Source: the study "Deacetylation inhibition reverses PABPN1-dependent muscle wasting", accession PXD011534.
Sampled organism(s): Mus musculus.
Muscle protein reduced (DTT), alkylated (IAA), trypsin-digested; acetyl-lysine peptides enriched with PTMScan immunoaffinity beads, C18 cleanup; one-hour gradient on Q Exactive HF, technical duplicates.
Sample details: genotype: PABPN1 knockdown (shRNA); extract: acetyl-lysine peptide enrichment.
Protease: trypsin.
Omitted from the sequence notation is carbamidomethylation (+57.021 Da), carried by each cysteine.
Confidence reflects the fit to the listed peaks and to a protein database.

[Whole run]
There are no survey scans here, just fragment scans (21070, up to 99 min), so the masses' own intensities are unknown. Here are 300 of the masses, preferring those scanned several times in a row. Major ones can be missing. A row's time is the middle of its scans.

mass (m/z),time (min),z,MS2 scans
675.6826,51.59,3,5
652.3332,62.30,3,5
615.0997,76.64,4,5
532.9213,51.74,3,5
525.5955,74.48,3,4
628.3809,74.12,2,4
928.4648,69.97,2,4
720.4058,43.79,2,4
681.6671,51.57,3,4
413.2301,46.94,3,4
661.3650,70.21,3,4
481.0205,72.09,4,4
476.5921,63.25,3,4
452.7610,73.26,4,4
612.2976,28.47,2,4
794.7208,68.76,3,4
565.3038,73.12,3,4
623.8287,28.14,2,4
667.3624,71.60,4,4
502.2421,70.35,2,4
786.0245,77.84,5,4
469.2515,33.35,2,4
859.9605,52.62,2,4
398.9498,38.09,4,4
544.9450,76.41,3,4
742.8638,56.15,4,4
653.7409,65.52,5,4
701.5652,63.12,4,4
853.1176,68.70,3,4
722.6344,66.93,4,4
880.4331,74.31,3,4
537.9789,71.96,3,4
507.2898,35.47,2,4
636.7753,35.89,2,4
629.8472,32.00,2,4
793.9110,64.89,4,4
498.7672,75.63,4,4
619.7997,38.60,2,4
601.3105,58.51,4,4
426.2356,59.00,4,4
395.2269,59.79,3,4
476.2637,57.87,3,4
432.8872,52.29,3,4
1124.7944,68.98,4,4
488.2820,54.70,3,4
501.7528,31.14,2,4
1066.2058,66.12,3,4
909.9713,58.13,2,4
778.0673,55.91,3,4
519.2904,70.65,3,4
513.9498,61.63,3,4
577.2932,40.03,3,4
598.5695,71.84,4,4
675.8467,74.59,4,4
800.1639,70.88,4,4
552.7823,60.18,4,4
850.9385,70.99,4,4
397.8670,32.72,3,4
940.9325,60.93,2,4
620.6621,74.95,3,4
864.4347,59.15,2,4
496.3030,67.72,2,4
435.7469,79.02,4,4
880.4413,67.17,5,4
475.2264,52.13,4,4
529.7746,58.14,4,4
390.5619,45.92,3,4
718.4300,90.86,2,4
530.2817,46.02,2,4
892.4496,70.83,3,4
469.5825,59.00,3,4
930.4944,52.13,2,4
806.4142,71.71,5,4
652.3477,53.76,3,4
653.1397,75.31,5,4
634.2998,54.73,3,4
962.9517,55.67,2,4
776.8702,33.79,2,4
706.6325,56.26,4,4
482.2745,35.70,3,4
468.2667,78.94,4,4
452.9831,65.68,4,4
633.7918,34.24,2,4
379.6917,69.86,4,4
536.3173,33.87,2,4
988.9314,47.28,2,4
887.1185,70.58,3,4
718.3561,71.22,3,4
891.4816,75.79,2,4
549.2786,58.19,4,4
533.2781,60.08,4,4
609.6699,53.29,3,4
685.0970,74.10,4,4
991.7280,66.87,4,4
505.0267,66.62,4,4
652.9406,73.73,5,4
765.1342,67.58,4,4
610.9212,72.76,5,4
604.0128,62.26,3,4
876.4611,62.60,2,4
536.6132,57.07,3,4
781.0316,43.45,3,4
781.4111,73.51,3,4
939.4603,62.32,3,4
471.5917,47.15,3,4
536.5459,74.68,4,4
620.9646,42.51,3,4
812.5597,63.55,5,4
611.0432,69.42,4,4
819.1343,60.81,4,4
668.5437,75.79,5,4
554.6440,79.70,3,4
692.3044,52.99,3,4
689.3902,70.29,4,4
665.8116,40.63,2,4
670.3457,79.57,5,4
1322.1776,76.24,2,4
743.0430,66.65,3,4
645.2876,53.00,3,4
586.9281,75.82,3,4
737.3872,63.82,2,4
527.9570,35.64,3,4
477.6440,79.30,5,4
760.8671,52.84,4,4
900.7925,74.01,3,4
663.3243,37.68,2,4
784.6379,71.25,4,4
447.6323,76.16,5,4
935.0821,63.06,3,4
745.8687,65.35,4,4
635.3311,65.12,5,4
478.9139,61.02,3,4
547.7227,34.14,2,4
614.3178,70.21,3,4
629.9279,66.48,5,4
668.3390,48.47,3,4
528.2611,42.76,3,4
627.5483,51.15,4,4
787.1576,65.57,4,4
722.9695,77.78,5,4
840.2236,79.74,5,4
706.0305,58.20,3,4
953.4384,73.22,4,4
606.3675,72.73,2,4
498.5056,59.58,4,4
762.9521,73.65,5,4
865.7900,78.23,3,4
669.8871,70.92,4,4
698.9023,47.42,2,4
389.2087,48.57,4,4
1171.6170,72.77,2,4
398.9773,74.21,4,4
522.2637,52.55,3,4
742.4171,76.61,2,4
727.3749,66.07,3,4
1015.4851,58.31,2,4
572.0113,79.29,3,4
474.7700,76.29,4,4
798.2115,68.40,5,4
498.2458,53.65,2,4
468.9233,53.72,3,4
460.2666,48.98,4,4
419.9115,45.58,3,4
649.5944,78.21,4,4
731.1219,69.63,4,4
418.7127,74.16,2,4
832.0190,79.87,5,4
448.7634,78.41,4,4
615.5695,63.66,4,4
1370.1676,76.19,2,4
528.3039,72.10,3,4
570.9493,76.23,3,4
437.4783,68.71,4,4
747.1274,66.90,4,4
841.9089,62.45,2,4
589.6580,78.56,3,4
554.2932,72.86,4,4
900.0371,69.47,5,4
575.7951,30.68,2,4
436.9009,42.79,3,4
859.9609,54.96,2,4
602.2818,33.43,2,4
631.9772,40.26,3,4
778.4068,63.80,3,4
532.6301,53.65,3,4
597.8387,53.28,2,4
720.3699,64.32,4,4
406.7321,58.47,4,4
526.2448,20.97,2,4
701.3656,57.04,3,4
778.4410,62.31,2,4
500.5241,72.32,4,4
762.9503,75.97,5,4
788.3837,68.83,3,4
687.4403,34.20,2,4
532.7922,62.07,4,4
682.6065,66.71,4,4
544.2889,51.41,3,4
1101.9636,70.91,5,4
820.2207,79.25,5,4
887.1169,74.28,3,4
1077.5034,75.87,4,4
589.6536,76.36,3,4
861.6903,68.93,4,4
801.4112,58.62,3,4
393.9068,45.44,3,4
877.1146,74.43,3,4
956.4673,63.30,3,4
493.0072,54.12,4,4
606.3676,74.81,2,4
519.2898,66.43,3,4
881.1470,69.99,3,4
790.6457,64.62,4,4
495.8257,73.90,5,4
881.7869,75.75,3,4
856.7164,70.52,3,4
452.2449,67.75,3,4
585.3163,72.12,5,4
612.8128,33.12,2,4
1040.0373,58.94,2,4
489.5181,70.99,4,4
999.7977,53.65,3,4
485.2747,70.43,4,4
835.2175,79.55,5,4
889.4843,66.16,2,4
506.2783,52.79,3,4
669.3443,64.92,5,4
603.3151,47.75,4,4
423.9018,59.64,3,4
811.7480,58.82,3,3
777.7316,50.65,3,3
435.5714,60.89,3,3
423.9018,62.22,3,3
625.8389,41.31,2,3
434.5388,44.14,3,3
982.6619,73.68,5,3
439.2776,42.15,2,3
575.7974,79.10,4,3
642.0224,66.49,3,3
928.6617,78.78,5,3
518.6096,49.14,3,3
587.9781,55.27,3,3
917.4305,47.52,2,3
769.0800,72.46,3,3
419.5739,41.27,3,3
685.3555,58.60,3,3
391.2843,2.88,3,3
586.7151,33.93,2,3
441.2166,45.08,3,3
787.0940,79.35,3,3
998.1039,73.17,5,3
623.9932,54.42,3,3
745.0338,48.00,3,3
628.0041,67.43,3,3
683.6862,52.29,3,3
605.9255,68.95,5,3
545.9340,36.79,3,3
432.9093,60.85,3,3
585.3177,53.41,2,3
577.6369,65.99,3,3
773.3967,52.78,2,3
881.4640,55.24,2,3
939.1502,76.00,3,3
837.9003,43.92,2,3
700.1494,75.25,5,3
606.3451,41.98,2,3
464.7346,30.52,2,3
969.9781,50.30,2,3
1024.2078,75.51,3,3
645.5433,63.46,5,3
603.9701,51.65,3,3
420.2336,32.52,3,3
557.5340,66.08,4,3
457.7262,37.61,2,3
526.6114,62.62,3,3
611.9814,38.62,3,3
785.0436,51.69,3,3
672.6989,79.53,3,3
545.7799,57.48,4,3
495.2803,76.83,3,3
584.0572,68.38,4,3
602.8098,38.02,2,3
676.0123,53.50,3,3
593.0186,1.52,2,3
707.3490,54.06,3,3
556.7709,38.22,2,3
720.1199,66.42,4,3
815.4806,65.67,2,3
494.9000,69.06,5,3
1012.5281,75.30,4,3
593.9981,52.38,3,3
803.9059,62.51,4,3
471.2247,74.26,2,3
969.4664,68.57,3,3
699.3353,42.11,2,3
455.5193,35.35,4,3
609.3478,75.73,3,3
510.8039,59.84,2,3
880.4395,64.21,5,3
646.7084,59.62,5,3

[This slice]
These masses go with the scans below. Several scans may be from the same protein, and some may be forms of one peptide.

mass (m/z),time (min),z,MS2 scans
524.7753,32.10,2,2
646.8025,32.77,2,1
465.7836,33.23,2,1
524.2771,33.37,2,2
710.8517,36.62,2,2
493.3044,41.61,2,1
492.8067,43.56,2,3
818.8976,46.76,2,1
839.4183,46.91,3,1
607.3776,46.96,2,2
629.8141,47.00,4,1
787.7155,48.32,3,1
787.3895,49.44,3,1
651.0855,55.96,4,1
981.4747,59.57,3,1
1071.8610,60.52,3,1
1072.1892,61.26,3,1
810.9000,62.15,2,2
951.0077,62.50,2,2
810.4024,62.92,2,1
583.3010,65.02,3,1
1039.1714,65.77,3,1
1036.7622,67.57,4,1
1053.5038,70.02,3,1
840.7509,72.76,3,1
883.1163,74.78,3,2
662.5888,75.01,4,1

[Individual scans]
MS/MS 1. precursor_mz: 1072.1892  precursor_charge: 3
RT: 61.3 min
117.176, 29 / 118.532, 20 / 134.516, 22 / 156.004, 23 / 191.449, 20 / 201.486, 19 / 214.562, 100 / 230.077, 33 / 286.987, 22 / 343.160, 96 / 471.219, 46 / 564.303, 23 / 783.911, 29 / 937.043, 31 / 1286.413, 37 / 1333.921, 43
First choice: NDLQLQVQAEADGLADAEERCDQLIK[Acetyl]TK with an M+1 precursor (45%)
Assignments:
- 343.16: b3
- 471.22: b4
- 230.08: b2

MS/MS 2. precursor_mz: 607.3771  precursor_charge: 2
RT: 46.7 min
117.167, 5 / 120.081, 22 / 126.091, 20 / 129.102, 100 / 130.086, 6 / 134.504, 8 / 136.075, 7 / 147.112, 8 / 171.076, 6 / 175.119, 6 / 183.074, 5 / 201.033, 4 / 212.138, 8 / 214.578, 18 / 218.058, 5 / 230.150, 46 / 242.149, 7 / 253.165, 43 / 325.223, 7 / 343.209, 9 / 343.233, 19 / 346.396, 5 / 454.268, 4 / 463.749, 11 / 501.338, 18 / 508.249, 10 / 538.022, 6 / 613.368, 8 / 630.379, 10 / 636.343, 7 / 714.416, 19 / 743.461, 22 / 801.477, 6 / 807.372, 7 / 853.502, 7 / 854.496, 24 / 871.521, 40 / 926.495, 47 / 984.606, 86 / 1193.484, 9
First choice: TKIQLEAK[Acetyl]IK (99%)
Assignments:
- 129.10: y1-18
- 984.61: y8
- 230.15: b2
- 871.52: y7
- 854.50: y7-17
- 743.46: y6
- 126.09: imm(K(ac)-17)
- 343.23: b3
- 501.34: y4
- 630.38: y5
- 147.11: y1
- 212.14: b2-18
- 242.15: int. IQ
- 325.22: b3-18
- 130.09: y1-17
- 454.27: b4-17

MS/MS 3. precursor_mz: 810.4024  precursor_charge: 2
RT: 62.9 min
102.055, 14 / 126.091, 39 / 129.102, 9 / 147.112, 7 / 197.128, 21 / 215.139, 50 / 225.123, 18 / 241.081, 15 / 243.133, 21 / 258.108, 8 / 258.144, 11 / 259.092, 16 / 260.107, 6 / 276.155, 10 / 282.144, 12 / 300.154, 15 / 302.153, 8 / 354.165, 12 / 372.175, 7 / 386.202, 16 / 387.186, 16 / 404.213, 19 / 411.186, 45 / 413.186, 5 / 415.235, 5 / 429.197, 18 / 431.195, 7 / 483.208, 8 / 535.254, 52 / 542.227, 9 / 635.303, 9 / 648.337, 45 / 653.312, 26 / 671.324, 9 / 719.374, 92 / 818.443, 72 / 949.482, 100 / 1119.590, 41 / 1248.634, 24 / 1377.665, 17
First choice: ELEEK[Acetyl]MVALMQEK (99%)
Assignments:
- 949.48: y8
- 719.37: y6
- 818.44: y7
- 535.25: y4
- 215.14: a2
- 411.19: int. EEK[Acetyl]-18
- 648.34: y5
- 1119.59: y9
- 126.09: imm(K(ac)-17)
- 653.31: b5-18
- 1248.63: y10
- 243.13: b2
- 404.21: y3
- 225.12: b2-18
- 429.20: int. EEK[Acetyl]
- 1377.67: y11
- 387.19: y3-17
- 386.20: y3-18
- 259.09: int. EE
- 300.15: int. EK[Acetyl]
- 241.08: int. EE-18
- 102.06: a1
- 282.14: int. EK[Acetyl]-18
- 354.17: b3-18
- 258.14: y2-18
- 276.16: y2
- 129.10: y1-18
- 671.32: b5
- 302.15: int. K[Acetyl]M
- 258.11: int. QE
- 483.21: b4-18
- 372.18: b3
- 147.11: y1
- 431.20: int. EK[Acetyl]M
- 260.11: int. MQ
- 413.19: int. EK[Acetyl]M-18
- 415.24: int. MVAL

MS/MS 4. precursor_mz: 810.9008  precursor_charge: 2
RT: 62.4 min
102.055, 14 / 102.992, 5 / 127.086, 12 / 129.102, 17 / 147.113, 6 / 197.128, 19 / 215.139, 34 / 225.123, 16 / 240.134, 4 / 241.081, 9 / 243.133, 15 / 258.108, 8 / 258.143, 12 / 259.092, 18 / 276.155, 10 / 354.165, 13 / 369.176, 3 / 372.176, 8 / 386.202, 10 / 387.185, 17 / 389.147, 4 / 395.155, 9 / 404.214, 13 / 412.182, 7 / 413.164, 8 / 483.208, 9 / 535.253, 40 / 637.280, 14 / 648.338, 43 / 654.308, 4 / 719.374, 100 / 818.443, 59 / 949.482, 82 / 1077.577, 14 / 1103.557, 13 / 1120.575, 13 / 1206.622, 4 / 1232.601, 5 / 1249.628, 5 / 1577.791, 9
First choice: ELEEK[Acetyl]MVALMQEK with an M+1 precursor (99%)
Assignments:
- 719.37: y6
- 949.48: y8
- 818.44: y7
- 648.34: y5
- 535.25: y4
- 215.14: a2
- 259.09: int. EE
- 387.19: y3-17
- 129.10: y1-18
- 225.12: b2-18
- 243.13: b2
- 102.06: a1
- 354.17: b3-18
- 404.21: y3
- 258.14: y2-18
- 386.20: y3-18
- 276.16: y2
- 241.08: int. EE-18
- 483.21: b4-18
- 258.11: int. QE
- 372.18: b3
- 147.11: y1
- 389.15: int. MQE

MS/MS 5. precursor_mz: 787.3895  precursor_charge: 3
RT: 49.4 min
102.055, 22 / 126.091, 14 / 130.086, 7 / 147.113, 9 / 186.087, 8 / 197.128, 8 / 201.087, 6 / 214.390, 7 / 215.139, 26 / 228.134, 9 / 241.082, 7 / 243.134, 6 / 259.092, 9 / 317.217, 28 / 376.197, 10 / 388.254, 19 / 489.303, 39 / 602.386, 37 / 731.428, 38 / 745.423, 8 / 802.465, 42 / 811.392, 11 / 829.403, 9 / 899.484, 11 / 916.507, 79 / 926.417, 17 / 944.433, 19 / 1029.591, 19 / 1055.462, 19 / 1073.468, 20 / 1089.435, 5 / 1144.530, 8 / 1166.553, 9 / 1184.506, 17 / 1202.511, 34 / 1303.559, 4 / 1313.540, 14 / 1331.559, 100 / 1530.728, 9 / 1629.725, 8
First choice: ELTERAEDEEEINAELTAK[Acetyl]K (90%)
Assignments:
- 1331.56: b11
- 916.51: y8
- 802.47: y7
- 489.30: y4
- 731.43: y6
- 602.39: y5
- 1202.51: b10
- 317.22: y2
- 215.14: a2
- 102.06: a1
- 1073.47: b9
- 1055.46: b9-18
- 1029.59: y9
- 944.43: b8
- 388.25: y3
- 926.42: b8-18
- 1184.51: b10-18
- 1313.54: b11-18
- 126.09: imm(K(ac)-17)
- 811.39: b7-18
- 899.48: y8-17
- 829.40: b7
- 228.13: int. IN
- 147.11: y1
- 259.09: int. EE
- 186.09: int. NA
- 1629.73: b14
- 130.09: y1-17
- 241.08: int. EE-18
- 243.13: b2
- 201.09: int. AE
- 1303.56: a11

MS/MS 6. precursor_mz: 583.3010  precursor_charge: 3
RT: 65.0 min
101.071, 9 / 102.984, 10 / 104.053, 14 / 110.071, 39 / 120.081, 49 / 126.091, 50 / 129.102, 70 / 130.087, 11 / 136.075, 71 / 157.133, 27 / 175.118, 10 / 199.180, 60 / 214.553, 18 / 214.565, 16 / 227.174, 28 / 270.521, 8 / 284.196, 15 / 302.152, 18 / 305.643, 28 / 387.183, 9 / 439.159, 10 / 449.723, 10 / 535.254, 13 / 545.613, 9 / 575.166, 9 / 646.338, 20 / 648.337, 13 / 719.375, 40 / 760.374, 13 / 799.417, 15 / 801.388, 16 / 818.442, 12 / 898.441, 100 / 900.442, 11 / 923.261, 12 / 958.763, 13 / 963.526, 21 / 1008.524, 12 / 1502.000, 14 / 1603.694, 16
Compared with scan 3, this peptide measures about 128.09 Da heavier. Recurring here: scan 3's y4, y5, y6 and y7. Moved by the same mass: that scan's b5 to 799.42 (b6 here).
First choice: KELEEK[Acetyl]MVALMQEK (80%); K[Acetyl]ELEEKMVALMQEK (10%)
Positional isomers that this scan does not fully resolve.
Assignments for the leading candidate:
- 129.10: y1-18
- 126.09: imm(K(ac)-17)
- 719.38: y6
- 799.42: b6
- 104.05: imm(M)
- 535.25: y4
- 648.34: y5
- 818.44: y7
- 130.09: y1-17
- 387.18: y3-17
- 101.07: imm(Q)

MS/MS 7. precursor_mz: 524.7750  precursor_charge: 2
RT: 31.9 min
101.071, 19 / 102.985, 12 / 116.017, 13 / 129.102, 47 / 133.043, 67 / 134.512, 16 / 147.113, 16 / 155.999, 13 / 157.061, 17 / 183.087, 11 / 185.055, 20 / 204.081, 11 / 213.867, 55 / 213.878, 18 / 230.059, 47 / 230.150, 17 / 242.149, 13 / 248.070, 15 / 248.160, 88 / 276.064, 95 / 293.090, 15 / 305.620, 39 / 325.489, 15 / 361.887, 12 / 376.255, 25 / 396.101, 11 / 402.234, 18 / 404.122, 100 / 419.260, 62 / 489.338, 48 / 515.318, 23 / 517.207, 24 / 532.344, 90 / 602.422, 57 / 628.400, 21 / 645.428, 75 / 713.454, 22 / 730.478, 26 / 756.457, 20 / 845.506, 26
First choice: CDQLIK[Carbamyl]TK (90%)
Assignments:
- 404.12: b3
- 276.06: b2
- 532.34: y4
- 248.16: y2
- 645.43: y5
- 133.04: a1
- 419.26: y3
- 129.10: y1-18
- 517.21: b4
- 515.32: y4-17
- 628.40: y5-17
- 756.46: y6-17
- 101.07: imm(Q)
- 402.23: y3-17
- 230.15: y2-18
- 147.11: y1
- 248.07: a2
- 242.15: int. QL

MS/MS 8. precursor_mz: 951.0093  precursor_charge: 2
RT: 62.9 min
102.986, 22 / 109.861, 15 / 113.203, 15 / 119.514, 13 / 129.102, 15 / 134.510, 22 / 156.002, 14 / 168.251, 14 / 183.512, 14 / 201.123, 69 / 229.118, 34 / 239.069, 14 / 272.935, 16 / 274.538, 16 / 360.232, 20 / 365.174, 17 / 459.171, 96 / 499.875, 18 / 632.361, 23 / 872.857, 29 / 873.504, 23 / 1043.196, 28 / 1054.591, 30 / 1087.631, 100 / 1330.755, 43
First choice: DIDDLELTLAK[Acetyl]VEKEK (85%)
Assignments:
- 1087.63: y9
- 459.17: b4
- 201.12: a2
- 229.12: b2
- 873.50: y7
- 632.36: y5
- 129.10: y1-18

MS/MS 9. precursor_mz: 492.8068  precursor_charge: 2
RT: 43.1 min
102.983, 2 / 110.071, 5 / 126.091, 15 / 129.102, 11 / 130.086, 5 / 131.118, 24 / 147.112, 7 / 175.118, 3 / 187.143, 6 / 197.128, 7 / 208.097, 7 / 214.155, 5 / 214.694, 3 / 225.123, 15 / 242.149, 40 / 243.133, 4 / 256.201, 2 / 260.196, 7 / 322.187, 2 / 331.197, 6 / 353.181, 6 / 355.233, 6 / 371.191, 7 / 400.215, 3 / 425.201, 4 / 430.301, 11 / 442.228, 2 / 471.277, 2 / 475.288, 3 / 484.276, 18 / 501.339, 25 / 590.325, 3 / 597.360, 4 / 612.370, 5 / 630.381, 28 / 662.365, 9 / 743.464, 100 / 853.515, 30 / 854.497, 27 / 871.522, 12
Against scan 2, the neutral mass is about 229.14 Da lighter. Recurring here: scan 2's y1, y4, y5, y6 and y7.
First choice: IQLEAK[Acetyl]IK (99%)
Assignments:
- 743.46: y6
- 242.15: b2
- 853.52: y7-18
- 630.38: y5
- 854.50: y7-17
- 501.34: y4
- 484.28: b4
- 225.12: b2-17
- 126.09: imm(K(ac)-17)
- 871.52: y7
- 129.10: y1-18
- 430.30: y3
- 260.20: y2
- 371.19: int. QLE
- 147.11: y1
- 355.23: b3
- 353.18: int. QLE-18
- 130.09: y1-17
- 214.16: a2
- 612.37: y5-18
- 243.13: int. LE
- 442.23: int. QLEA

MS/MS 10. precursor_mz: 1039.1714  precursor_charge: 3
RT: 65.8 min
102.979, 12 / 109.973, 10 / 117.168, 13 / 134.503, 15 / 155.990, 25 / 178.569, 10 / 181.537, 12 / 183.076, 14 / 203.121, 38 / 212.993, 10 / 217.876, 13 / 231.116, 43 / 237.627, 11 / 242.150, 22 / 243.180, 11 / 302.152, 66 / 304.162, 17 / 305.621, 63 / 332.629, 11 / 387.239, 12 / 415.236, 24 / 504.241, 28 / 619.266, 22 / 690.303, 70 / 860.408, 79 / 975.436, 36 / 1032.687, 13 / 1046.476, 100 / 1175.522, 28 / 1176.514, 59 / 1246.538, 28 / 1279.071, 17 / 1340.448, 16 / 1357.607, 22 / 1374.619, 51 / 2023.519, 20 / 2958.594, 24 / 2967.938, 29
First choice: MVALMQEKNDLQLQVQAEADGLADAEER (90%)
Assignments:
- 1046.48: y10
- 860.41: y8
- 690.30: y6
- 302.15: b3
- 1374.62: y13
- 231.12: b2
- 203.12: a2
- 975.44: y9
- 1175.52: y11
- 504.24: y4
- 415.24: b4
- 619.27: y5
- 242.15: int. LQ
- 304.16: y2
- 387.24: a4

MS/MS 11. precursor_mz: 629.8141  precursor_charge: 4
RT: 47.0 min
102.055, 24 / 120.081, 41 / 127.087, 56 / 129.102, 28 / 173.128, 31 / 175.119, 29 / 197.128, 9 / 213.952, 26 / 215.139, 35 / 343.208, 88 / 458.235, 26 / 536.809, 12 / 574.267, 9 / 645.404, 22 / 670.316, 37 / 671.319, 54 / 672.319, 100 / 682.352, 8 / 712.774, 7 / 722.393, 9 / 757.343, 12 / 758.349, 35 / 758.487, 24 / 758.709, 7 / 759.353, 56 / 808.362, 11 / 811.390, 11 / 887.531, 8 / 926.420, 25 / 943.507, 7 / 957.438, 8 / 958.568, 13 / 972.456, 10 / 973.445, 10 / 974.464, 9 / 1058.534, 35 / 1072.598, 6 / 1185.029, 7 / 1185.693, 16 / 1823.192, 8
First choice: ELTERAEDEEEINAELTAK[Acetyl]KR (50%); ELTERAEDEEEINAELTAKK[Acetyl]R (40%)
Positional isomers that this scan does not fully resolve.
Assignments for the leading candidate:
- 215.14: a2
- 175.12: y1
- 458.24: int. TERA
- 926.42: b8-18
- 102.06: a1
- 758.49: y6
- 645.40: y5
- 1185.69: y10
- 958.57: y8
- 536.81: y9(2+)
- 811.39: b7-18
- 722.39: y12(2+)
- 887.53: y7
- 682.35: b6-18
- 758.71: y19(3+)

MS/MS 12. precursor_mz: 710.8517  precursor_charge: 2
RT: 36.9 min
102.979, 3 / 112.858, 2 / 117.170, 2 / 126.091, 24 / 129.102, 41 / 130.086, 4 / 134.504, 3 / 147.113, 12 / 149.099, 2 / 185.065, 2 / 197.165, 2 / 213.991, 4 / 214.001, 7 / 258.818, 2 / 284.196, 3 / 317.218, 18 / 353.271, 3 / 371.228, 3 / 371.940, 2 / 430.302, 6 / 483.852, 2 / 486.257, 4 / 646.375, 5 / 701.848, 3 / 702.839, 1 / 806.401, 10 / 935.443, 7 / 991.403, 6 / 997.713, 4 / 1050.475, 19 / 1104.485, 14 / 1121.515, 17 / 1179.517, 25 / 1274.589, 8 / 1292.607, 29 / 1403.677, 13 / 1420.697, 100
First choice: KLEDECSELK[Acetyl]K (99%)
Assignments:
- 1420.70: precursor
- 129.10: y1-18
- 1292.61: y10
- 1179.52: y9
- 126.09: imm(K(ac)-17)
- 1050.48: y8
- 317.22: y2
- 1104.49: b9
- 147.11: y1
- 806.40: y6
- 1274.59: b10
- 935.44: y7
- 991.40: b8
- 430.30: y3
- 646.38: y5
- 130.09: y1-17
- 486.26: b4
- 701.85: precursor-18(2+)
- 371.23: b3
- 284.20: int. LK[Acetyl]

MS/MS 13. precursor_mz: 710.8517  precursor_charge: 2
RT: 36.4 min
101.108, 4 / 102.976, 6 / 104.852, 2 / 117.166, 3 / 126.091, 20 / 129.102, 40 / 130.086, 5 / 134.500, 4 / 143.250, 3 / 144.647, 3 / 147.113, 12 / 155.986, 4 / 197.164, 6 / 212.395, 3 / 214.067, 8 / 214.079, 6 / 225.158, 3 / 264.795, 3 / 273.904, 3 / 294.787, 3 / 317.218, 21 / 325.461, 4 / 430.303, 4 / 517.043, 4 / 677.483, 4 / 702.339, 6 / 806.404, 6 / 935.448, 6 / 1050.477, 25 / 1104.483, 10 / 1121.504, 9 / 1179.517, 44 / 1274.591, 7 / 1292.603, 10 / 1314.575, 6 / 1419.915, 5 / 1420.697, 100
Same precursor as scan 12 and at about the same time. Recurring here: scan 12's y1, y2, y3, y6, y7, y8, y9 and y10.
First choice: KLEDECSELK[Acetyl]K (99%)
Assignments:
- 1420.70: precursor
- 1179.52: y9
- 129.10: y1-18
- 1050.48: y8
- 317.22: y2
- 126.09: imm(K(ac)-17)
- 147.11: y1
- 1292.60: y10
- 1104.48: b9
- 1274.59: b10
- 935.45: y7
- 806.40: y6
- 702.34: precursor-17(2+)
- 130.09: y1-17
- 101.11: a1
- 430.30: y3
- 225.16: b2-17

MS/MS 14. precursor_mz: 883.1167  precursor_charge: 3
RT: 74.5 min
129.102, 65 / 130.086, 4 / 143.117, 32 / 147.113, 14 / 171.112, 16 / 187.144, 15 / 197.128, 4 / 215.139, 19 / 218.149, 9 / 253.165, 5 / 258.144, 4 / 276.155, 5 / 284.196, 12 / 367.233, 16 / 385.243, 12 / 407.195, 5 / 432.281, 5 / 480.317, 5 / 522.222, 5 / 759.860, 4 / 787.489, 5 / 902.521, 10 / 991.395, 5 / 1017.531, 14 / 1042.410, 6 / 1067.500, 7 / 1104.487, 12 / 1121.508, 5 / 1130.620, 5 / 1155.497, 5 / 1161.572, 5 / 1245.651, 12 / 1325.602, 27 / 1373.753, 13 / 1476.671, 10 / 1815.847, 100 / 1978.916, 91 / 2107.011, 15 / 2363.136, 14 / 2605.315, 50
Compared with scan 12, the neutral mass is about 1226.64 Da heavier. The peaks in common include scan 12's b8, b9 and y1.
First choice: KLEDECSELK[Acetyl]KDIDDLELTLAK (65%); K[Acetyl]LEDECSELKKDIDDLELTLAK (30%)
Positional isomers that this scan does not fully resolve.
Assignments for the leading candidate:
- 129.10: y1-18
- 143.12: imm(K(ac))
- 147.11: y1
- 1017.53: y9
- 1373.75: y12
- 1104.49: b9
- 385.24: y7-18(2+)
- 1245.65: y11
- 902.52: y8
- 218.15: y2
- 991.40: b8
- 787.49: y7
- 432.28: y4
- 1130.62: y10
- 130.09: y1-17

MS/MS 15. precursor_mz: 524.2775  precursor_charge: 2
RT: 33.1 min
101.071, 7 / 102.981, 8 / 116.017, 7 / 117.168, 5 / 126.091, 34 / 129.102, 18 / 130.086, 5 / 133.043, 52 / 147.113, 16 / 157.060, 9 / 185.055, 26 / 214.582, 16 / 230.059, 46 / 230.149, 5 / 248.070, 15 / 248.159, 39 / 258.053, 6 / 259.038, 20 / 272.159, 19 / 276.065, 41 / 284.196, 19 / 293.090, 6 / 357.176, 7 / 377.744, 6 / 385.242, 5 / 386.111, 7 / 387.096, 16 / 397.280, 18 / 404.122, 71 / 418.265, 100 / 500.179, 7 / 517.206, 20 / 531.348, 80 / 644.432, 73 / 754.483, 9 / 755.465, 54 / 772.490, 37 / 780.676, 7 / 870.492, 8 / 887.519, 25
Against scan 7, this peptide measures about 0.99 Da lighter. Shared peaks include scan 7's b2, b3, b4, y1 and y2. Moved by the same mass: scan 7's y3 to 418.27, y4 to 531.35, y5 to 644.43.
First choice: CDQLIK[Acetyl]TK (99%)
Assignments:
- 418.27: y3
- 531.35: y4
- 644.43: y5
- 404.12: b3
- 755.47: y6-17
- 133.04: a1
- 276.07: b2
- 248.16: y2
- 772.49: y6
- 126.09: imm(K(ac)-17)
- 887.52: y7
- 517.21: b4
- 284.20: int. IK[Acetyl]
- 272.16: int. K[Acetyl]T
- 129.10: y1-18
- 397.28: int. LIK[Acetyl]
- 387.10: b3-17
- 147.11: y1
- 248.07: a2
- 754.48: y6-18
- 870.49: y7-17
- 357.18: int. DQL
- 101.07: imm(Q)
- 386.11: b3-18
- 500.18: b4-17
- 377.74: y6-18(2+)
- 258.05: b2-18
- 130.09: y1-17
- 385.24: int. IK[Acetyl]T
- 230.15: y2-18

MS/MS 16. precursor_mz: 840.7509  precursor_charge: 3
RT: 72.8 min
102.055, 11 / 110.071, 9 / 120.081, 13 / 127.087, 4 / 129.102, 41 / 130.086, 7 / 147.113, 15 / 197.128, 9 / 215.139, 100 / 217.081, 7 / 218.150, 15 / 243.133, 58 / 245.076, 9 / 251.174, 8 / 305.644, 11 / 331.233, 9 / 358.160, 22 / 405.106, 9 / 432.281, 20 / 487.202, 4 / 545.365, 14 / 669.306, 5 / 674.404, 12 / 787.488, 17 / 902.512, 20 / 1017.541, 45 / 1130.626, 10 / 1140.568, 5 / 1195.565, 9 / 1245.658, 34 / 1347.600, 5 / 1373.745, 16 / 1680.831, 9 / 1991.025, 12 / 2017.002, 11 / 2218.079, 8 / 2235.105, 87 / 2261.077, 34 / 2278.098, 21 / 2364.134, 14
First choice: LEDECSELK[Acetyl]KDIDDLELTLAK with an M+1 precursor (95%)
Assignments:
- 215.14: a2
- 243.13: b2
- 1017.54: y9
- 129.10: y1-18
- 1245.66: y11
- 358.16: b3
- 902.51: y8
- 432.28: y4
- 787.49: y7
- 1373.75: y12
- 218.15: y2
- 147.11: y1
- 545.37: y5
- 674.40: y6
- 102.06: imm(E)
- 1130.63: y10
- 245.08: int. ED
- 331.23: y3
- 405.11: int. DEC
- 130.09: y1-17
- 217.08: int. SE
- 487.20: b4

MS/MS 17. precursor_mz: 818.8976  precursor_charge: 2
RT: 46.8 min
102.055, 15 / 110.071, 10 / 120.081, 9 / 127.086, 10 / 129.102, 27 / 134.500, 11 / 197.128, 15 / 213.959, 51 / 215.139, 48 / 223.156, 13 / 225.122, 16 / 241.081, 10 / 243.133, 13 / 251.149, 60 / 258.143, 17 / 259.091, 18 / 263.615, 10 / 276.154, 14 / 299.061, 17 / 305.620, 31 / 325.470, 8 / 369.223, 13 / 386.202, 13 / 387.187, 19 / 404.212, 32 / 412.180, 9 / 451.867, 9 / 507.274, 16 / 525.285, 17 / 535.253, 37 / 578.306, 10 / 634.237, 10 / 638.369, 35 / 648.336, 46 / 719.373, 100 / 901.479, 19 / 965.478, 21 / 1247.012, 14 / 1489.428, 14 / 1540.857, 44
First choice: ELEEK[Acetyl]M[Oxidation]VALMQEK with an M+1 precursor (99%)
Assignments:
- 719.37: y6
- 215.14: a2
- 648.34: y5
- 535.25: y4
- 404.21: y3
- 129.10: y1-18
- 965.48: y8
- 901.48: y8-64
- 387.19: y3-17
- 259.09: int. EE
- 258.14: y2-18
- 225.12: b2-18
- 102.06: a1
- 276.15: y2
- 243.13: b2
- 386.20: y3-18
- 241.08: int. EE-18

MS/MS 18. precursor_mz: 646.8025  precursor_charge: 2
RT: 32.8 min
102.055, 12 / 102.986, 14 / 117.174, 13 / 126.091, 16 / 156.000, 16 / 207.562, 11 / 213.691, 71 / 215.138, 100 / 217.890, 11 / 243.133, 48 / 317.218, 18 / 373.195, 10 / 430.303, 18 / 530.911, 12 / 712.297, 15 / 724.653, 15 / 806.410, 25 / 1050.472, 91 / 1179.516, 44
Relative to scan 12, the neutral mass is about 128.10 Da lighter. The peaks in common include that scan's y2, y3, y6, y8 and y9. Moved by the same mass: that scan's b3 to 243.13 (b2 here).
First choice: LEDECSELK[Acetyl]K (80%); LEDECSELKK[Acetyl] (20%)
Positional isomers that this scan does not fully resolve.
Assignments for the leading candidate:
- 215.14: a2
- 1050.47: y8
- 243.13: b2
- 1179.52: y9
- 806.41: y6
- 430.30: y3
- 317.22: y2
- 126.09: imm(K(ac)-17)
- 102.06: imm(E)

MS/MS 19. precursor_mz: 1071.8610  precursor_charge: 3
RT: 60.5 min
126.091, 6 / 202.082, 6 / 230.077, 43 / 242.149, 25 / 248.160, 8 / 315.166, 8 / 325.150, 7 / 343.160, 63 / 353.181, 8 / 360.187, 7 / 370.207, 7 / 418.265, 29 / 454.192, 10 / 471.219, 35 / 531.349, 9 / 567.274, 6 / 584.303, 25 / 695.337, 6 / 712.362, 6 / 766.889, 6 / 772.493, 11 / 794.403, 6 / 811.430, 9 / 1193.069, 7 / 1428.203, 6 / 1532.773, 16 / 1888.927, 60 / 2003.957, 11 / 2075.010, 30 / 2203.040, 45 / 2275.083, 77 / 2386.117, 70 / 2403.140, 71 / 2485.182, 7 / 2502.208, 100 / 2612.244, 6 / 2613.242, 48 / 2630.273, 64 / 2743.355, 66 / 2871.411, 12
Relative to scan 15, the neutral mass is about 2166.02 Da heavier. The peaks in common include that scan's y2, y3, y4 and y6.
First choice: NDLQLQVQAEADGLADAEERCDQLIK[Acetyl]TK (99%)
Assignments:
- 2502.21: y22
- 2275.08: y20
- 2403.14: y21
- 2386.12: y21-17
- 2743.36: y24
- 2630.27: y23
- 343.16: b3
- 1888.93: y16
- 2613.24: y23-17
- 230.08: b2
- 471.22: b4
- 2075.01: y18
- 418.27: y3
- 584.30: b5
- 242.15: int. LQ
- 1532.77: y12
- 2871.41: y25
- 772.49: y6
- 2003.96: y17
- 454.19: b4-17
- 811.43: b7
- 531.35: y4
- 315.17: a3
- 248.16: y2
- 2485.18: y22-17
- 325.15: b3-18
- 1193.07: y21-18(2+)
- 370.21: int. QLQ
- 712.36: b6
- 794.40: b7-17
- 126.09: imm(K(ac)-17)
- 695.34: b6-17
- 2612.24: y23-18
- 766.89: y12(2+)
- 202.08: a2
- 567.27: b5-17

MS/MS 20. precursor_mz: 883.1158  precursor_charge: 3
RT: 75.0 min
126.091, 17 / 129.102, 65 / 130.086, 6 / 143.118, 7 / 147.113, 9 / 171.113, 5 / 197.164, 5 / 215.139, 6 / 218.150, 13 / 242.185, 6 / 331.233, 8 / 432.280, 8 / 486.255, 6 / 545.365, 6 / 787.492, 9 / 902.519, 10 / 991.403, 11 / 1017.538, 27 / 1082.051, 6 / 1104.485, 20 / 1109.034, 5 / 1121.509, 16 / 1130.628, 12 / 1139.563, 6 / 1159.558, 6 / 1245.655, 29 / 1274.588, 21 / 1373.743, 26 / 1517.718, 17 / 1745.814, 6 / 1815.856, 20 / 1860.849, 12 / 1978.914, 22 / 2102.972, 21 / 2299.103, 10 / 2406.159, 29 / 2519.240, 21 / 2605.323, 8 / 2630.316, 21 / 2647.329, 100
Against scan 12, the neutral mass is about 1226.64 Da heavier. Shared peaks include scan 12's b4, b8, b9, b10 and y1. Shifted by that mass: that scan's y9 to 2406.16 (y20 here), y10 to 2519.24 (y21 here).
First choice: KLEDECSELK[Acetyl]KDIDDLELTLAK (98%)
Assignments:
- 2647.33: precursor
- 129.10: y1-18
- 2406.16: y20
- 1245.66: y11
- 1017.54: y9
- 1373.74: y12
- 2519.24: y21
- 1274.59: b10
- 2102.97: b17
- 1104.49: b9
- 126.09: imm(K(ac)-17)
- 1517.72: b12
- 218.15: y2
- 1130.63: y10
- 1860.85: b15
- 991.40: b8
- 902.52: y8
- 2299.10: b19-18
- 787.49: y7
- 147.11: y1
- 331.23: y3
- 432.28: y4
- 143.12: imm(K(ac))
- 215.14: int. LT
- 486.26: b4
- 1745.81: b14
- 545.37: y5
- 242.19: b2
- 130.09: y1-17

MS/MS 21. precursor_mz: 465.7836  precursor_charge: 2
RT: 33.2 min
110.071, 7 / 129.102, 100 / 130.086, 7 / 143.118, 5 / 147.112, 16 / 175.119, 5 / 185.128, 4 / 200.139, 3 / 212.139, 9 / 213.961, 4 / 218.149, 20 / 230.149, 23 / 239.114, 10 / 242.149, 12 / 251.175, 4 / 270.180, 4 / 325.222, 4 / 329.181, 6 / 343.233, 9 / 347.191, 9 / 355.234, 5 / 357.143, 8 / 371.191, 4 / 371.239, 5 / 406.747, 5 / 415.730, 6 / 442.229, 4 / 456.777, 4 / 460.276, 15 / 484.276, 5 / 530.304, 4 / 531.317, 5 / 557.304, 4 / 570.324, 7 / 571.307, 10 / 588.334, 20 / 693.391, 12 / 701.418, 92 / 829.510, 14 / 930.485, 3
Compared with scan 2, the neutral mass is about 283.19 Da lighter. The peaks in common include scan 2's b2, b3 and y1. Moved by the same mass: that scan's y4 to 218.15 (y2 here), y5 to 347.19 (y3 here), y6 to 460.28 (y4 here), y7 to 588.33 (y5 here), y8 to 701.42 (y6 here).
First choice: TKIQLEAK (99%)
Assignments:
- 129.10: y1-18
- 701.42: y6
- 230.15: b2
- 588.33: y5
- 218.15: y2
- 147.11: y1
- 460.28: y4
- 829.51: y7
- 242.15: int. IQ
- 571.31: y5-17
- 347.19: y3
- 212.14: b2-18
- 343.23: b3
- 130.09: y1-17
- 570.32: y5-18
- 329.18: y3-18
- 355.23: int. IQL
- 484.28: int. IQLE
- 406.75: y7-17(2+)
- 371.19: int. QLE
- 442.23: int. QLEA
- 456.78: precursor-18(2+)
- 325.22: b3-18
- 200.14: y2-18

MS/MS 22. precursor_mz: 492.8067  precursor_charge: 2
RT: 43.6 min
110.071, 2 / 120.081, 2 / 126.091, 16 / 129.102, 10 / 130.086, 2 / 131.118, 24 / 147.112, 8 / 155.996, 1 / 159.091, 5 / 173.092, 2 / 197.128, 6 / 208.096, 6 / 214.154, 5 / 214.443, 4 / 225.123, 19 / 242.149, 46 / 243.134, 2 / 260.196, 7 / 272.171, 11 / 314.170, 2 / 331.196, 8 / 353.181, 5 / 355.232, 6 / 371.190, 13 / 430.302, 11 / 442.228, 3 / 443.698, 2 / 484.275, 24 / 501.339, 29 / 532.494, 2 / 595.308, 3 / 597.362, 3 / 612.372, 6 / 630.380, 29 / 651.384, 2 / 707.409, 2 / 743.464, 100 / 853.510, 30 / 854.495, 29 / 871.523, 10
The same precursor as scan 9 and at about the same time. Recurring here: scan 9's b4, y1, y2, y3, y4, y5, y6 and y7.
First choice: IQLEAK[Acetyl]IK (99%)
Assignments:
- 743.46: y6
- 242.15: b2
- 853.51: y7-18
- 854.50: y7-17
- 630.38: y5
- 501.34: y4
- 484.28: b4
- 225.12: b2-17
- 126.09: imm(K(ac)-17)
- 371.19: int. QLE
- 430.30: y3
- 129.10: y1-18
- 871.52: y7
- 147.11: y1
- 260.20: y2
- 355.23: b3
- 612.37: y5-18
- 353.18: int. QLE-18
- 214.15: a2
- 442.23: int. QLEA
- 243.13: int. LE
- 707.41: b6-18
- 130.09: y1-17
- 314.17: int. LEA

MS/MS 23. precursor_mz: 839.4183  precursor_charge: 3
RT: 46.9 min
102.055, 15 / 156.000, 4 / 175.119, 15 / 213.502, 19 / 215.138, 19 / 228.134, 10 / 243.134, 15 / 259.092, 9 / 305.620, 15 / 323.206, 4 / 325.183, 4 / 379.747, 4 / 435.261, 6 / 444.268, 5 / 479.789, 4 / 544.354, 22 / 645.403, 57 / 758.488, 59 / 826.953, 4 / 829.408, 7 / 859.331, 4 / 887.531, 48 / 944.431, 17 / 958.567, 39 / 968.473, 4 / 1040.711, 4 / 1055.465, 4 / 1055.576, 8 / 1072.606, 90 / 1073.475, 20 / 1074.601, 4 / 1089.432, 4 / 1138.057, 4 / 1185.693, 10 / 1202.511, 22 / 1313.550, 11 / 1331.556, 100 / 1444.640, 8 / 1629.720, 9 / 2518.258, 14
Against scan 5, this peptide measures about 156.09 Da heavier. Shared peaks include that scan's b2, b7, b8, b9, b10, b11 and b14. Shifted by that mass: that scan's y3 to 544.35 (y4 here), y4 to 645.40 (y5 here), y5 to 758.49 (y6 here), y6 to 887.53 (y7 here), y7 to 958.57 (y8 here).
First choice: ELTERAEDEEEINAELTAK[Acetyl]KR (65%); ELTERAEDEEEINAELTAKK[Acetyl]R (30%)
Positional isomers that this scan does not fully resolve.
Assignments for the leading candidate:
- 1331.56: b11
- 1072.61: y9
- 758.49: y6
- 645.40: y5
- 887.53: y7
- 958.57: y8
- 1202.51: b10
- 544.35: y4
- 1073.48: b9
- 215.14: a2
- 944.43: b8
- 102.06: a1
- 175.12: y1
- 243.13: b2
- 1313.55: b11-18
- 228.13: int. IN
- 1185.69: y10
- 259.09: int. EE
- 1629.72: b14
- 1055.58: y9-17
- 1444.64: b12
- 829.41: b7
- 435.26: y7-18(2+)
- 444.27: y7(2+)
- 1055.47: b9-18
- 479.79: y8(2+)
- 379.75: y6(2+)
- 323.21: y5(2+)

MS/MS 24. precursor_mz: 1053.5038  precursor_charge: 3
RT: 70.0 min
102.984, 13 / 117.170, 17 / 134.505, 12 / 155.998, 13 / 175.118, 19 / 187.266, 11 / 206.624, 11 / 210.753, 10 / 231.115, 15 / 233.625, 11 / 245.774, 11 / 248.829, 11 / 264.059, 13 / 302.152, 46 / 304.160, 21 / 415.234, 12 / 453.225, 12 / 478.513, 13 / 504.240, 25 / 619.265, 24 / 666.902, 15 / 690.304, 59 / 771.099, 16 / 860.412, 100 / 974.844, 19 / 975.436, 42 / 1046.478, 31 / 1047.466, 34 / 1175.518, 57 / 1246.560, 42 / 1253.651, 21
First choice: MVALMQEK[Acetyl]NDLQLQVQAEADGLADAEER with an M+1 precursor (40%); MVALMQEK[Acetyl]N[Deamidated]DLQLQVQAEADGLADAEER (25%); MVALMQEK[Acetyl]NDLQLQ[Deamidated]VQAEADGLADAEER (5%); MVALMQEK[Acetyl]NDLQ[Deamidated]LQVQAEADGLADAEER (5%)
The extra dalton could be deamidation or an isotope peak.
Assignments for the leading candidate:
- 860.41: y8
- 690.30: y6
- 1175.52: y11
- 302.15: b3
- 1246.56: y12
- 975.44: y9
- 1046.48: y10
- 504.24: y4
- 619.27: y5
- 304.16: y2
- 175.12: y1
- 231.12: b2
- 415.23: b4

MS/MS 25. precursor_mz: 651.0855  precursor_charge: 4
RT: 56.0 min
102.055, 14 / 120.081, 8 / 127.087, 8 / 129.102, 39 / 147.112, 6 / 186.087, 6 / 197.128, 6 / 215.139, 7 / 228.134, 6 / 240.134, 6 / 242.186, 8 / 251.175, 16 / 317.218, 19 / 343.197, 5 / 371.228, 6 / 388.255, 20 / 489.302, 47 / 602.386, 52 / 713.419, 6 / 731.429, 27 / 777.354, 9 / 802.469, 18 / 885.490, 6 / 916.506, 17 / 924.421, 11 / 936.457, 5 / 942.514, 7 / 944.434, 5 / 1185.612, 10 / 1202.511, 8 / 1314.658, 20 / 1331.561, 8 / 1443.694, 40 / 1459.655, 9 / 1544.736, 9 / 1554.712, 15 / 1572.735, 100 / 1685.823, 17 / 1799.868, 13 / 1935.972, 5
Relative to scan 5, the neutral mass is about 241.17 Da heavier. Recurring here: scan 5's y1, y2, y3, y4, y5, y6, y7 and y8. Moved by the same mass: scan 5's b8 to 1185.61 (b10 here), b9 to 1314.66 (b11 here), b10 to 1443.69 (b12 here), b11 to 1572.74 (b13 here).
First choice: IKELTERAEDEEEINAELTAK[Acetyl]K (99%)
Assignments:
- 1572.74: b13
- 602.39: y5
- 489.30: y4
- 1443.69: b12
- 129.10: y1-18
- 731.43: y6
- 388.26: y3
- 1314.66: b11
- 317.22: y2
- 802.47: y7
- 1685.82: b14
- 916.51: y8
- 1554.71: b13-18
- 102.06: imm(E)
- 1799.87: b15
- 1185.61: b10
- 1544.74: a13
- 242.19: b2
- 215.14: int. LT
- 147.11: y1
- 197.13: int. LT-18
- 713.42: y6-18
- 228.13: int. IN
- 371.23: b3
- 186.09: int. NA
- 343.20: int. TAK[Acetyl]

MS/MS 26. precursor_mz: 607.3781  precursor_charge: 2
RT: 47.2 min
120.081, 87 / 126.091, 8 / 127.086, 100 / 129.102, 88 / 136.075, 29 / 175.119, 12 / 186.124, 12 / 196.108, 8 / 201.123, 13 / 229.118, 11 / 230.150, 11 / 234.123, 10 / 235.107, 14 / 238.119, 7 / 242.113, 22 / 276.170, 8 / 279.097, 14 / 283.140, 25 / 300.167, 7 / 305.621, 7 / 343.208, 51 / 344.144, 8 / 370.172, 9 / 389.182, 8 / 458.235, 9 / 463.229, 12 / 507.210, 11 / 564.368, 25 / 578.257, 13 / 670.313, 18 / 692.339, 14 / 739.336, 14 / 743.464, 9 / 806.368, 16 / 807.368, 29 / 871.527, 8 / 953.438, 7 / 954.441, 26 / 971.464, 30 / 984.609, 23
Same precursor as scan 2 and at about the same time. The peaks in common include scan 2's b2, y6, y7 and y8.
First choice: TKIQLEAK[Acetyl]IK (70%)
Assignments:
- 129.10: y1-18
- 984.61: y8
- 230.15: b2
- 743.46: y6
- 871.53: y7
- 126.09: imm(K(ac)-17)

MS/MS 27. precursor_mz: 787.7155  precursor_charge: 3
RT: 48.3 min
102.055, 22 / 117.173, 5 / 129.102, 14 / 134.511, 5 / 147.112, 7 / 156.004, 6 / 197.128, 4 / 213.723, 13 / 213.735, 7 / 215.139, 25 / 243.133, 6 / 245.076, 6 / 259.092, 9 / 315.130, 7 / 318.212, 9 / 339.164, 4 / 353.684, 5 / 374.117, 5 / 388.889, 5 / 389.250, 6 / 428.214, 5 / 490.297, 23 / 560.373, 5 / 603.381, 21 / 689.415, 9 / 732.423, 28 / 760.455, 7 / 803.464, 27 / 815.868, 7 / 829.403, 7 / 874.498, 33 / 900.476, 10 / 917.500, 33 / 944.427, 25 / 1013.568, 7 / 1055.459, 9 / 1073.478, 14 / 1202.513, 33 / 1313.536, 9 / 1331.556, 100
Against scan 5, the neutral mass is about 0.98 Da heavier. Shared peaks include that scan's b2, b7, b8, b9, b10, b11 and y1. Shifted by that mass: scan 5's y6 to 732.42, y8 to 917.50.
First choice: ELTERAEDEEEINAELTAK[Carbamyl]K (90%)
Assignments:
- 1331.56: b11
- 1202.51: b10
- 917.50: y8
- 732.42: y6
- 803.46: y7
- 215.14: a2
- 944.43: b8
- 490.30: y4
- 102.06: a1
- 603.38: y5
- 1073.48: b9
- 129.10: y1-18
- 900.48: y8-17
- 1055.46: b9-18
- 318.21: y2
- 259.09: int. EE
- 1313.54: b11-18
- 147.11: y1
- 315.13: int. NAE
- 1013.57: y9-17
- 829.40: b7
- 245.08: int. ED
- 243.13: b2
- 389.25: y3
- 428.21: int. EINA
- 374.12: int. EDE

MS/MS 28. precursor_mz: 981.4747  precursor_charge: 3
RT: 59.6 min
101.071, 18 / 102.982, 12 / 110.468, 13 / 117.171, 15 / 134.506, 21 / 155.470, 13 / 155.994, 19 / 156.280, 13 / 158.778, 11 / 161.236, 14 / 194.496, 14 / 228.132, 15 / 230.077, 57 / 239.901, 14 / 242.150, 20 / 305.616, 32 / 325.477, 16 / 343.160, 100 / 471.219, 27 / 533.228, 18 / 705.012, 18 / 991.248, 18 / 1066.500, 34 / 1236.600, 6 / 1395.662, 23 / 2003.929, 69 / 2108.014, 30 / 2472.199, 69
Relative to scan 19, the neutral mass is about 271.16 Da lighter. Shared peaks include scan 19's b2, b3 and b4. Moved by the same mass: scan 19's y20 to 2003.93 (y18 here), y24 to 2472.20 (y22 here).
First choice: NDLQLQVQAEADGLADAEERCDQLIK (60%)
Assignments:
- 343.16: b3
- 2003.93: y18
- 2472.20: y22
- 230.08: b2
- 1066.50: y19(2+)
- 471.22: b4
- 242.15: int. LQ
- 101.07: imm(Q)
- 228.13: int. QV
- 1236.60: y22(2+)

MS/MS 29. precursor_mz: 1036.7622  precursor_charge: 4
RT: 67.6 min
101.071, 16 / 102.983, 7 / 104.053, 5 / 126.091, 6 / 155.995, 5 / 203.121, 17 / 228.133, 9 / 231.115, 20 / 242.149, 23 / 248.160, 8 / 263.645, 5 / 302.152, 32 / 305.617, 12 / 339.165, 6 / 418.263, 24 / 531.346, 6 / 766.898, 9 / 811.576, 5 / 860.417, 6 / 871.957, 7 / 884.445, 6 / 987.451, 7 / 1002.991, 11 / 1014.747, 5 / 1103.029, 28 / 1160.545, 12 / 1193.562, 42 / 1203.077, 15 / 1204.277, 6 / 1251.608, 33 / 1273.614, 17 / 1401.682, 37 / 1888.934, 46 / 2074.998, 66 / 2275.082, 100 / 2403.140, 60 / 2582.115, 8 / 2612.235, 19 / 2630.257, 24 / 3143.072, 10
Relative to scan 19, the neutral mass is about 930.46 Da heavier. The peaks in common include that scan's y2, y3, y4, y16, y18, y20, y21 and y23. Shifted by that mass: scan 19's b2 to 1160.55 (b10 here), b3 to 1273.61 (b11 here), b4 to 1401.68 (b12 here).
First choice: MVALMQEKNDLQLQVQAEADGLADAEERCDQLIK[Acetyl]TK (90%)
Assignments:
- 2275.08: y20
- 2075.00: y18
- 2403.14: y21
- 1888.93: y16
- 1193.56: y21-17(2+)
- 1401.68: b12
- 1251.61: y22(2+)
- 302.15: b3
- 418.26: y3
- 2630.26: y23
- 242.15: int. LQ
- 231.12: b2
- 2612.24: b24
- 203.12: a2
- 1273.61: b11
- 101.07: imm(Q)
- 1160.55: b10
- 228.13: int. QV
- 248.16: y2
- 126.09: imm(K(ac)-17)
- 531.35: y4
- 104.05: imm(M)

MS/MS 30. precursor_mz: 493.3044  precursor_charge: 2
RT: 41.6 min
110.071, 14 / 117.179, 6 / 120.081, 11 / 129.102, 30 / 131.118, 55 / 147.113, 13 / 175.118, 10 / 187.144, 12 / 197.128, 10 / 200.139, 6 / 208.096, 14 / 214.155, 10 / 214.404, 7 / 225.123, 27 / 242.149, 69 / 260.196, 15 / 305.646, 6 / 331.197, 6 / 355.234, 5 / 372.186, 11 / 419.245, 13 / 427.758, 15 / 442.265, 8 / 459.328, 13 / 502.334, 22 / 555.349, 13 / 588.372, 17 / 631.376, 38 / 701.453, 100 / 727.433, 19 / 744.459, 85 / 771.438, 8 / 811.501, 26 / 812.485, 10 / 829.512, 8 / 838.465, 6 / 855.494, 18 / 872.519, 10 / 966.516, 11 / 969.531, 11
Relative to scan 9, the neutral mass is about 1.00 Da heavier. The peaks in common include scan 9's b2, b3, y1 and y2. Moved by the same mass: that scan's y4 to 502.33, y5 to 631.38, y6 to 744.46, y7 to 872.52.
First choice: IQLEAK[Carbamyl]IK (90%)
Assignments:
- 744.46: y6
- 242.15: b2
- 631.38: y5
- 129.10: y1-18
- 225.12: b2-17
- 502.33: y4
- 727.43: y6-17
- 855.49: y7-17
- 260.20: y2
- 427.76: y7-18(2+)
- 147.11: y1
- 372.19: int. EAK[Carbamyl]
- 214.16: a2
- 872.52: y7
- 355.23: b3

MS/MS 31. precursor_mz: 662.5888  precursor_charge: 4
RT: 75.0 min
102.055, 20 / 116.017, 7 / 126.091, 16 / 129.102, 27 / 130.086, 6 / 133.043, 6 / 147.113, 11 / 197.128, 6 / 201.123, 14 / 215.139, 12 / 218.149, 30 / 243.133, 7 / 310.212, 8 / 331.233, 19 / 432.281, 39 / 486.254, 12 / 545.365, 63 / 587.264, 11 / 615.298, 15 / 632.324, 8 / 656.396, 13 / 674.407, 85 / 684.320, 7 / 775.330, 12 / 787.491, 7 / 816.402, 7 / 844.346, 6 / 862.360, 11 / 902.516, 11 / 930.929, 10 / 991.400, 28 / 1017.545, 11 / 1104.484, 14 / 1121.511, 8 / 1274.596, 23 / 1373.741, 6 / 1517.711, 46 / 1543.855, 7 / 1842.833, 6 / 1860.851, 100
Same neutral mass as scan 20, at another charge and at about the same time. The peaks in common include scan 20's y2, y3, y4, y5, y7, y8, y9 and y12.
First choice: KLEDECSELK[Acetyl]KDIDDLELTLAK (65%); KLEDECSELKK[Acetyl]DIDDLELTLAK (30%)
Positional isomers that this scan does not fully resolve.
Assignments for the leading candidate:
- 1860.85: b15
- 674.41: y6
- 545.37: y5
- 1517.71: b12
- 432.28: y4
- 218.15: y2
- 991.40: b8
- 129.10: y1-18
- 1274.60: b10
- 102.06: imm(E)
- 331.23: y3
- 126.09: imm(K(ac)-17)
- 615.30: b5
- 201.12: y2-17
- 1104.48: b9
- 656.40: y6-18
- 486.25: b4
- 775.33: b6
- 215.14: int. LT
- 147.11: y1
- 1017.55: y9
- 902.52: y8
- 862.36: b7
- 930.93: b15(2+)
- 243.13: int. LE
- 787.49: y7
- 1543.86: y13
- 1842.83: b15-18
- 133.04: imm(C(cam))
- 844.35: b7-18
- 1373.74: y12
- 197.13: int. LT-18
- 130.09: y1-17

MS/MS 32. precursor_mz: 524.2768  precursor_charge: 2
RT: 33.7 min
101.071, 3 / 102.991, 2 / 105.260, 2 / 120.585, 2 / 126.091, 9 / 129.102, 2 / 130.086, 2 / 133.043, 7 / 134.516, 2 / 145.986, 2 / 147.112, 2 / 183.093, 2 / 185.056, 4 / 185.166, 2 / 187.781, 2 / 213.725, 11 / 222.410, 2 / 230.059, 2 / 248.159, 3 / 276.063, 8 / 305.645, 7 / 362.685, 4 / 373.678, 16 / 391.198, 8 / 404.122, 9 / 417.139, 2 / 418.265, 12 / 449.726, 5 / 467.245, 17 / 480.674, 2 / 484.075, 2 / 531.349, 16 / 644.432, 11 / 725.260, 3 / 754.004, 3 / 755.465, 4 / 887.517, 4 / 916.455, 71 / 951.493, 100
Same precursor as scan 15. Shared peaks include that scan's b2, b3, y1, y2, y3, y4, y5 and y7.
First choice: CDQLIK[Acetyl]TK (99%)
Assignments:
- 531.35: y4
- 418.27: y3
- 644.43: y5
- 404.12: b3
- 126.09: imm(K(ac)-17)
- 276.06: b2
- 133.04: a1
- 755.47: y6-17
- 887.52: y7
- 248.16: y2
- 101.07: imm(Q)
- 129.10: y1-18
- 147.11: y1
- 130.09: y1-17

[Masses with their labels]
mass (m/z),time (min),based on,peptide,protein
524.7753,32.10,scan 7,CDQLIK[Carbamyl]TK,Myh4 (or a close relative)
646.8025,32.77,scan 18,LEDECSELK[Acetyl]K (site uncertain),Myh4 (or a close relative)
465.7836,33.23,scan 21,TKIQLEAK,Myh4 (or a close relative)
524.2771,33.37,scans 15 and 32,CDQLIK[Acetyl]TK,Myh4 (or a close relative)
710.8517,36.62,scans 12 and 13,KLEDECSELK[Acetyl]K,Myh4 (or a close relative)
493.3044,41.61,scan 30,IQLEAK[Carbamyl]IK,Myh4 (or a close relative)
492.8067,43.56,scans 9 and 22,IQLEAK[Acetyl]IK,Myh4 (or a close relative)
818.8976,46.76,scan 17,ELEEK[Acetyl]M[Oxidation]VALMQEK with an M+1 precursor,Myh4 (or a close relative)
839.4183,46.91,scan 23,ELTERAEDEEEINAELTAK[Acetyl]KR (site uncertain),Myh4
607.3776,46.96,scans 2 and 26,TKIQLEAK[Acetyl]IK,Myh4 (or a close relative)
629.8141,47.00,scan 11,ELTERAEDEEEINAELTAK[Acetyl]KR (site uncertain),Myh4
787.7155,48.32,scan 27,ELTERAEDEEEINAELTAK[Carbamyl]K,Myh4
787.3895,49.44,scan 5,ELTERAEDEEEINAELTAK[Acetyl]K,Myh4
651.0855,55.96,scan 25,IKELTERAEDEEEINAELTAK[Acetyl]K,Myh4
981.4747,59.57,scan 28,NDLQLQVQAEADGLADAEERCDQLIK (uncertain),"Myh4, if the peptide is right"
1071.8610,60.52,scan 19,NDLQLQVQAEADGLADAEERCDQLIK[Acetyl]TK,Myh4
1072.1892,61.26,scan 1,NDLQLQVQAEADGLADAEERCDQLIK[Acetyl]TK with an M+1 precursor (only a guess),"Myh4, if the peptide is right"
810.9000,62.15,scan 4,ELEEK[Acetyl]MVALMQEK with an M+1 precursor,Myh4 (or a close relative)
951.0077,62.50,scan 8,DIDDLELTLAK[Acetyl]VEKEK,Myh4 (or a close relative)
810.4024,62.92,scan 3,ELEEK[Acetyl]MVALMQEK,Myh4 (or a close relative)
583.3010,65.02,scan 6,KELEEK[Acetyl]MVALMQEK (site uncertain),Myh4 (or a close relative)
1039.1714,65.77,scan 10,MVALMQEKNDLQLQVQAEADGLADAEER,Myh4
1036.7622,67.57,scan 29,MVALMQEKNDLQLQVQAEADGLADAEERCDQLIK[Acetyl]TK,Myh4
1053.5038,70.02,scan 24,MVALMQEK[Acetyl]NDLQLQVQAEADGLADAEER with an M+1 precursor (only a guess),"Myh4, if the peptide is right"
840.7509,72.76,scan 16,LEDECSELK[Acetyl]KDIDDLELTLAK with an M+1 precursor,Myh4 (or a close relative)
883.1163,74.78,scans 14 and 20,KLEDECSELK[Acetyl]KDIDDLELTLAK,Myh4 (or a close relative)
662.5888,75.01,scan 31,KLEDECSELK[Acetyl]KDIDDLELTLAK (site uncertain),Myh4 (or a close relative)

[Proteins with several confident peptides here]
- Scans 2, 3, 4, 5, 6, 7, 8, 9, 10, 11, 12, 13, 14, 15, 16, 17, 18, 19, 20, 21, 22, 23, 25, 27, 29, 30, 31 and 32: 17 peptides of Myosin-4 (Myh4, Q5SX39). These scans cover residues 875-972 of its 1939 residues. 11 of the peptides could also come from a close relative. Scans 1, 24, 26 and 28 may belong here too.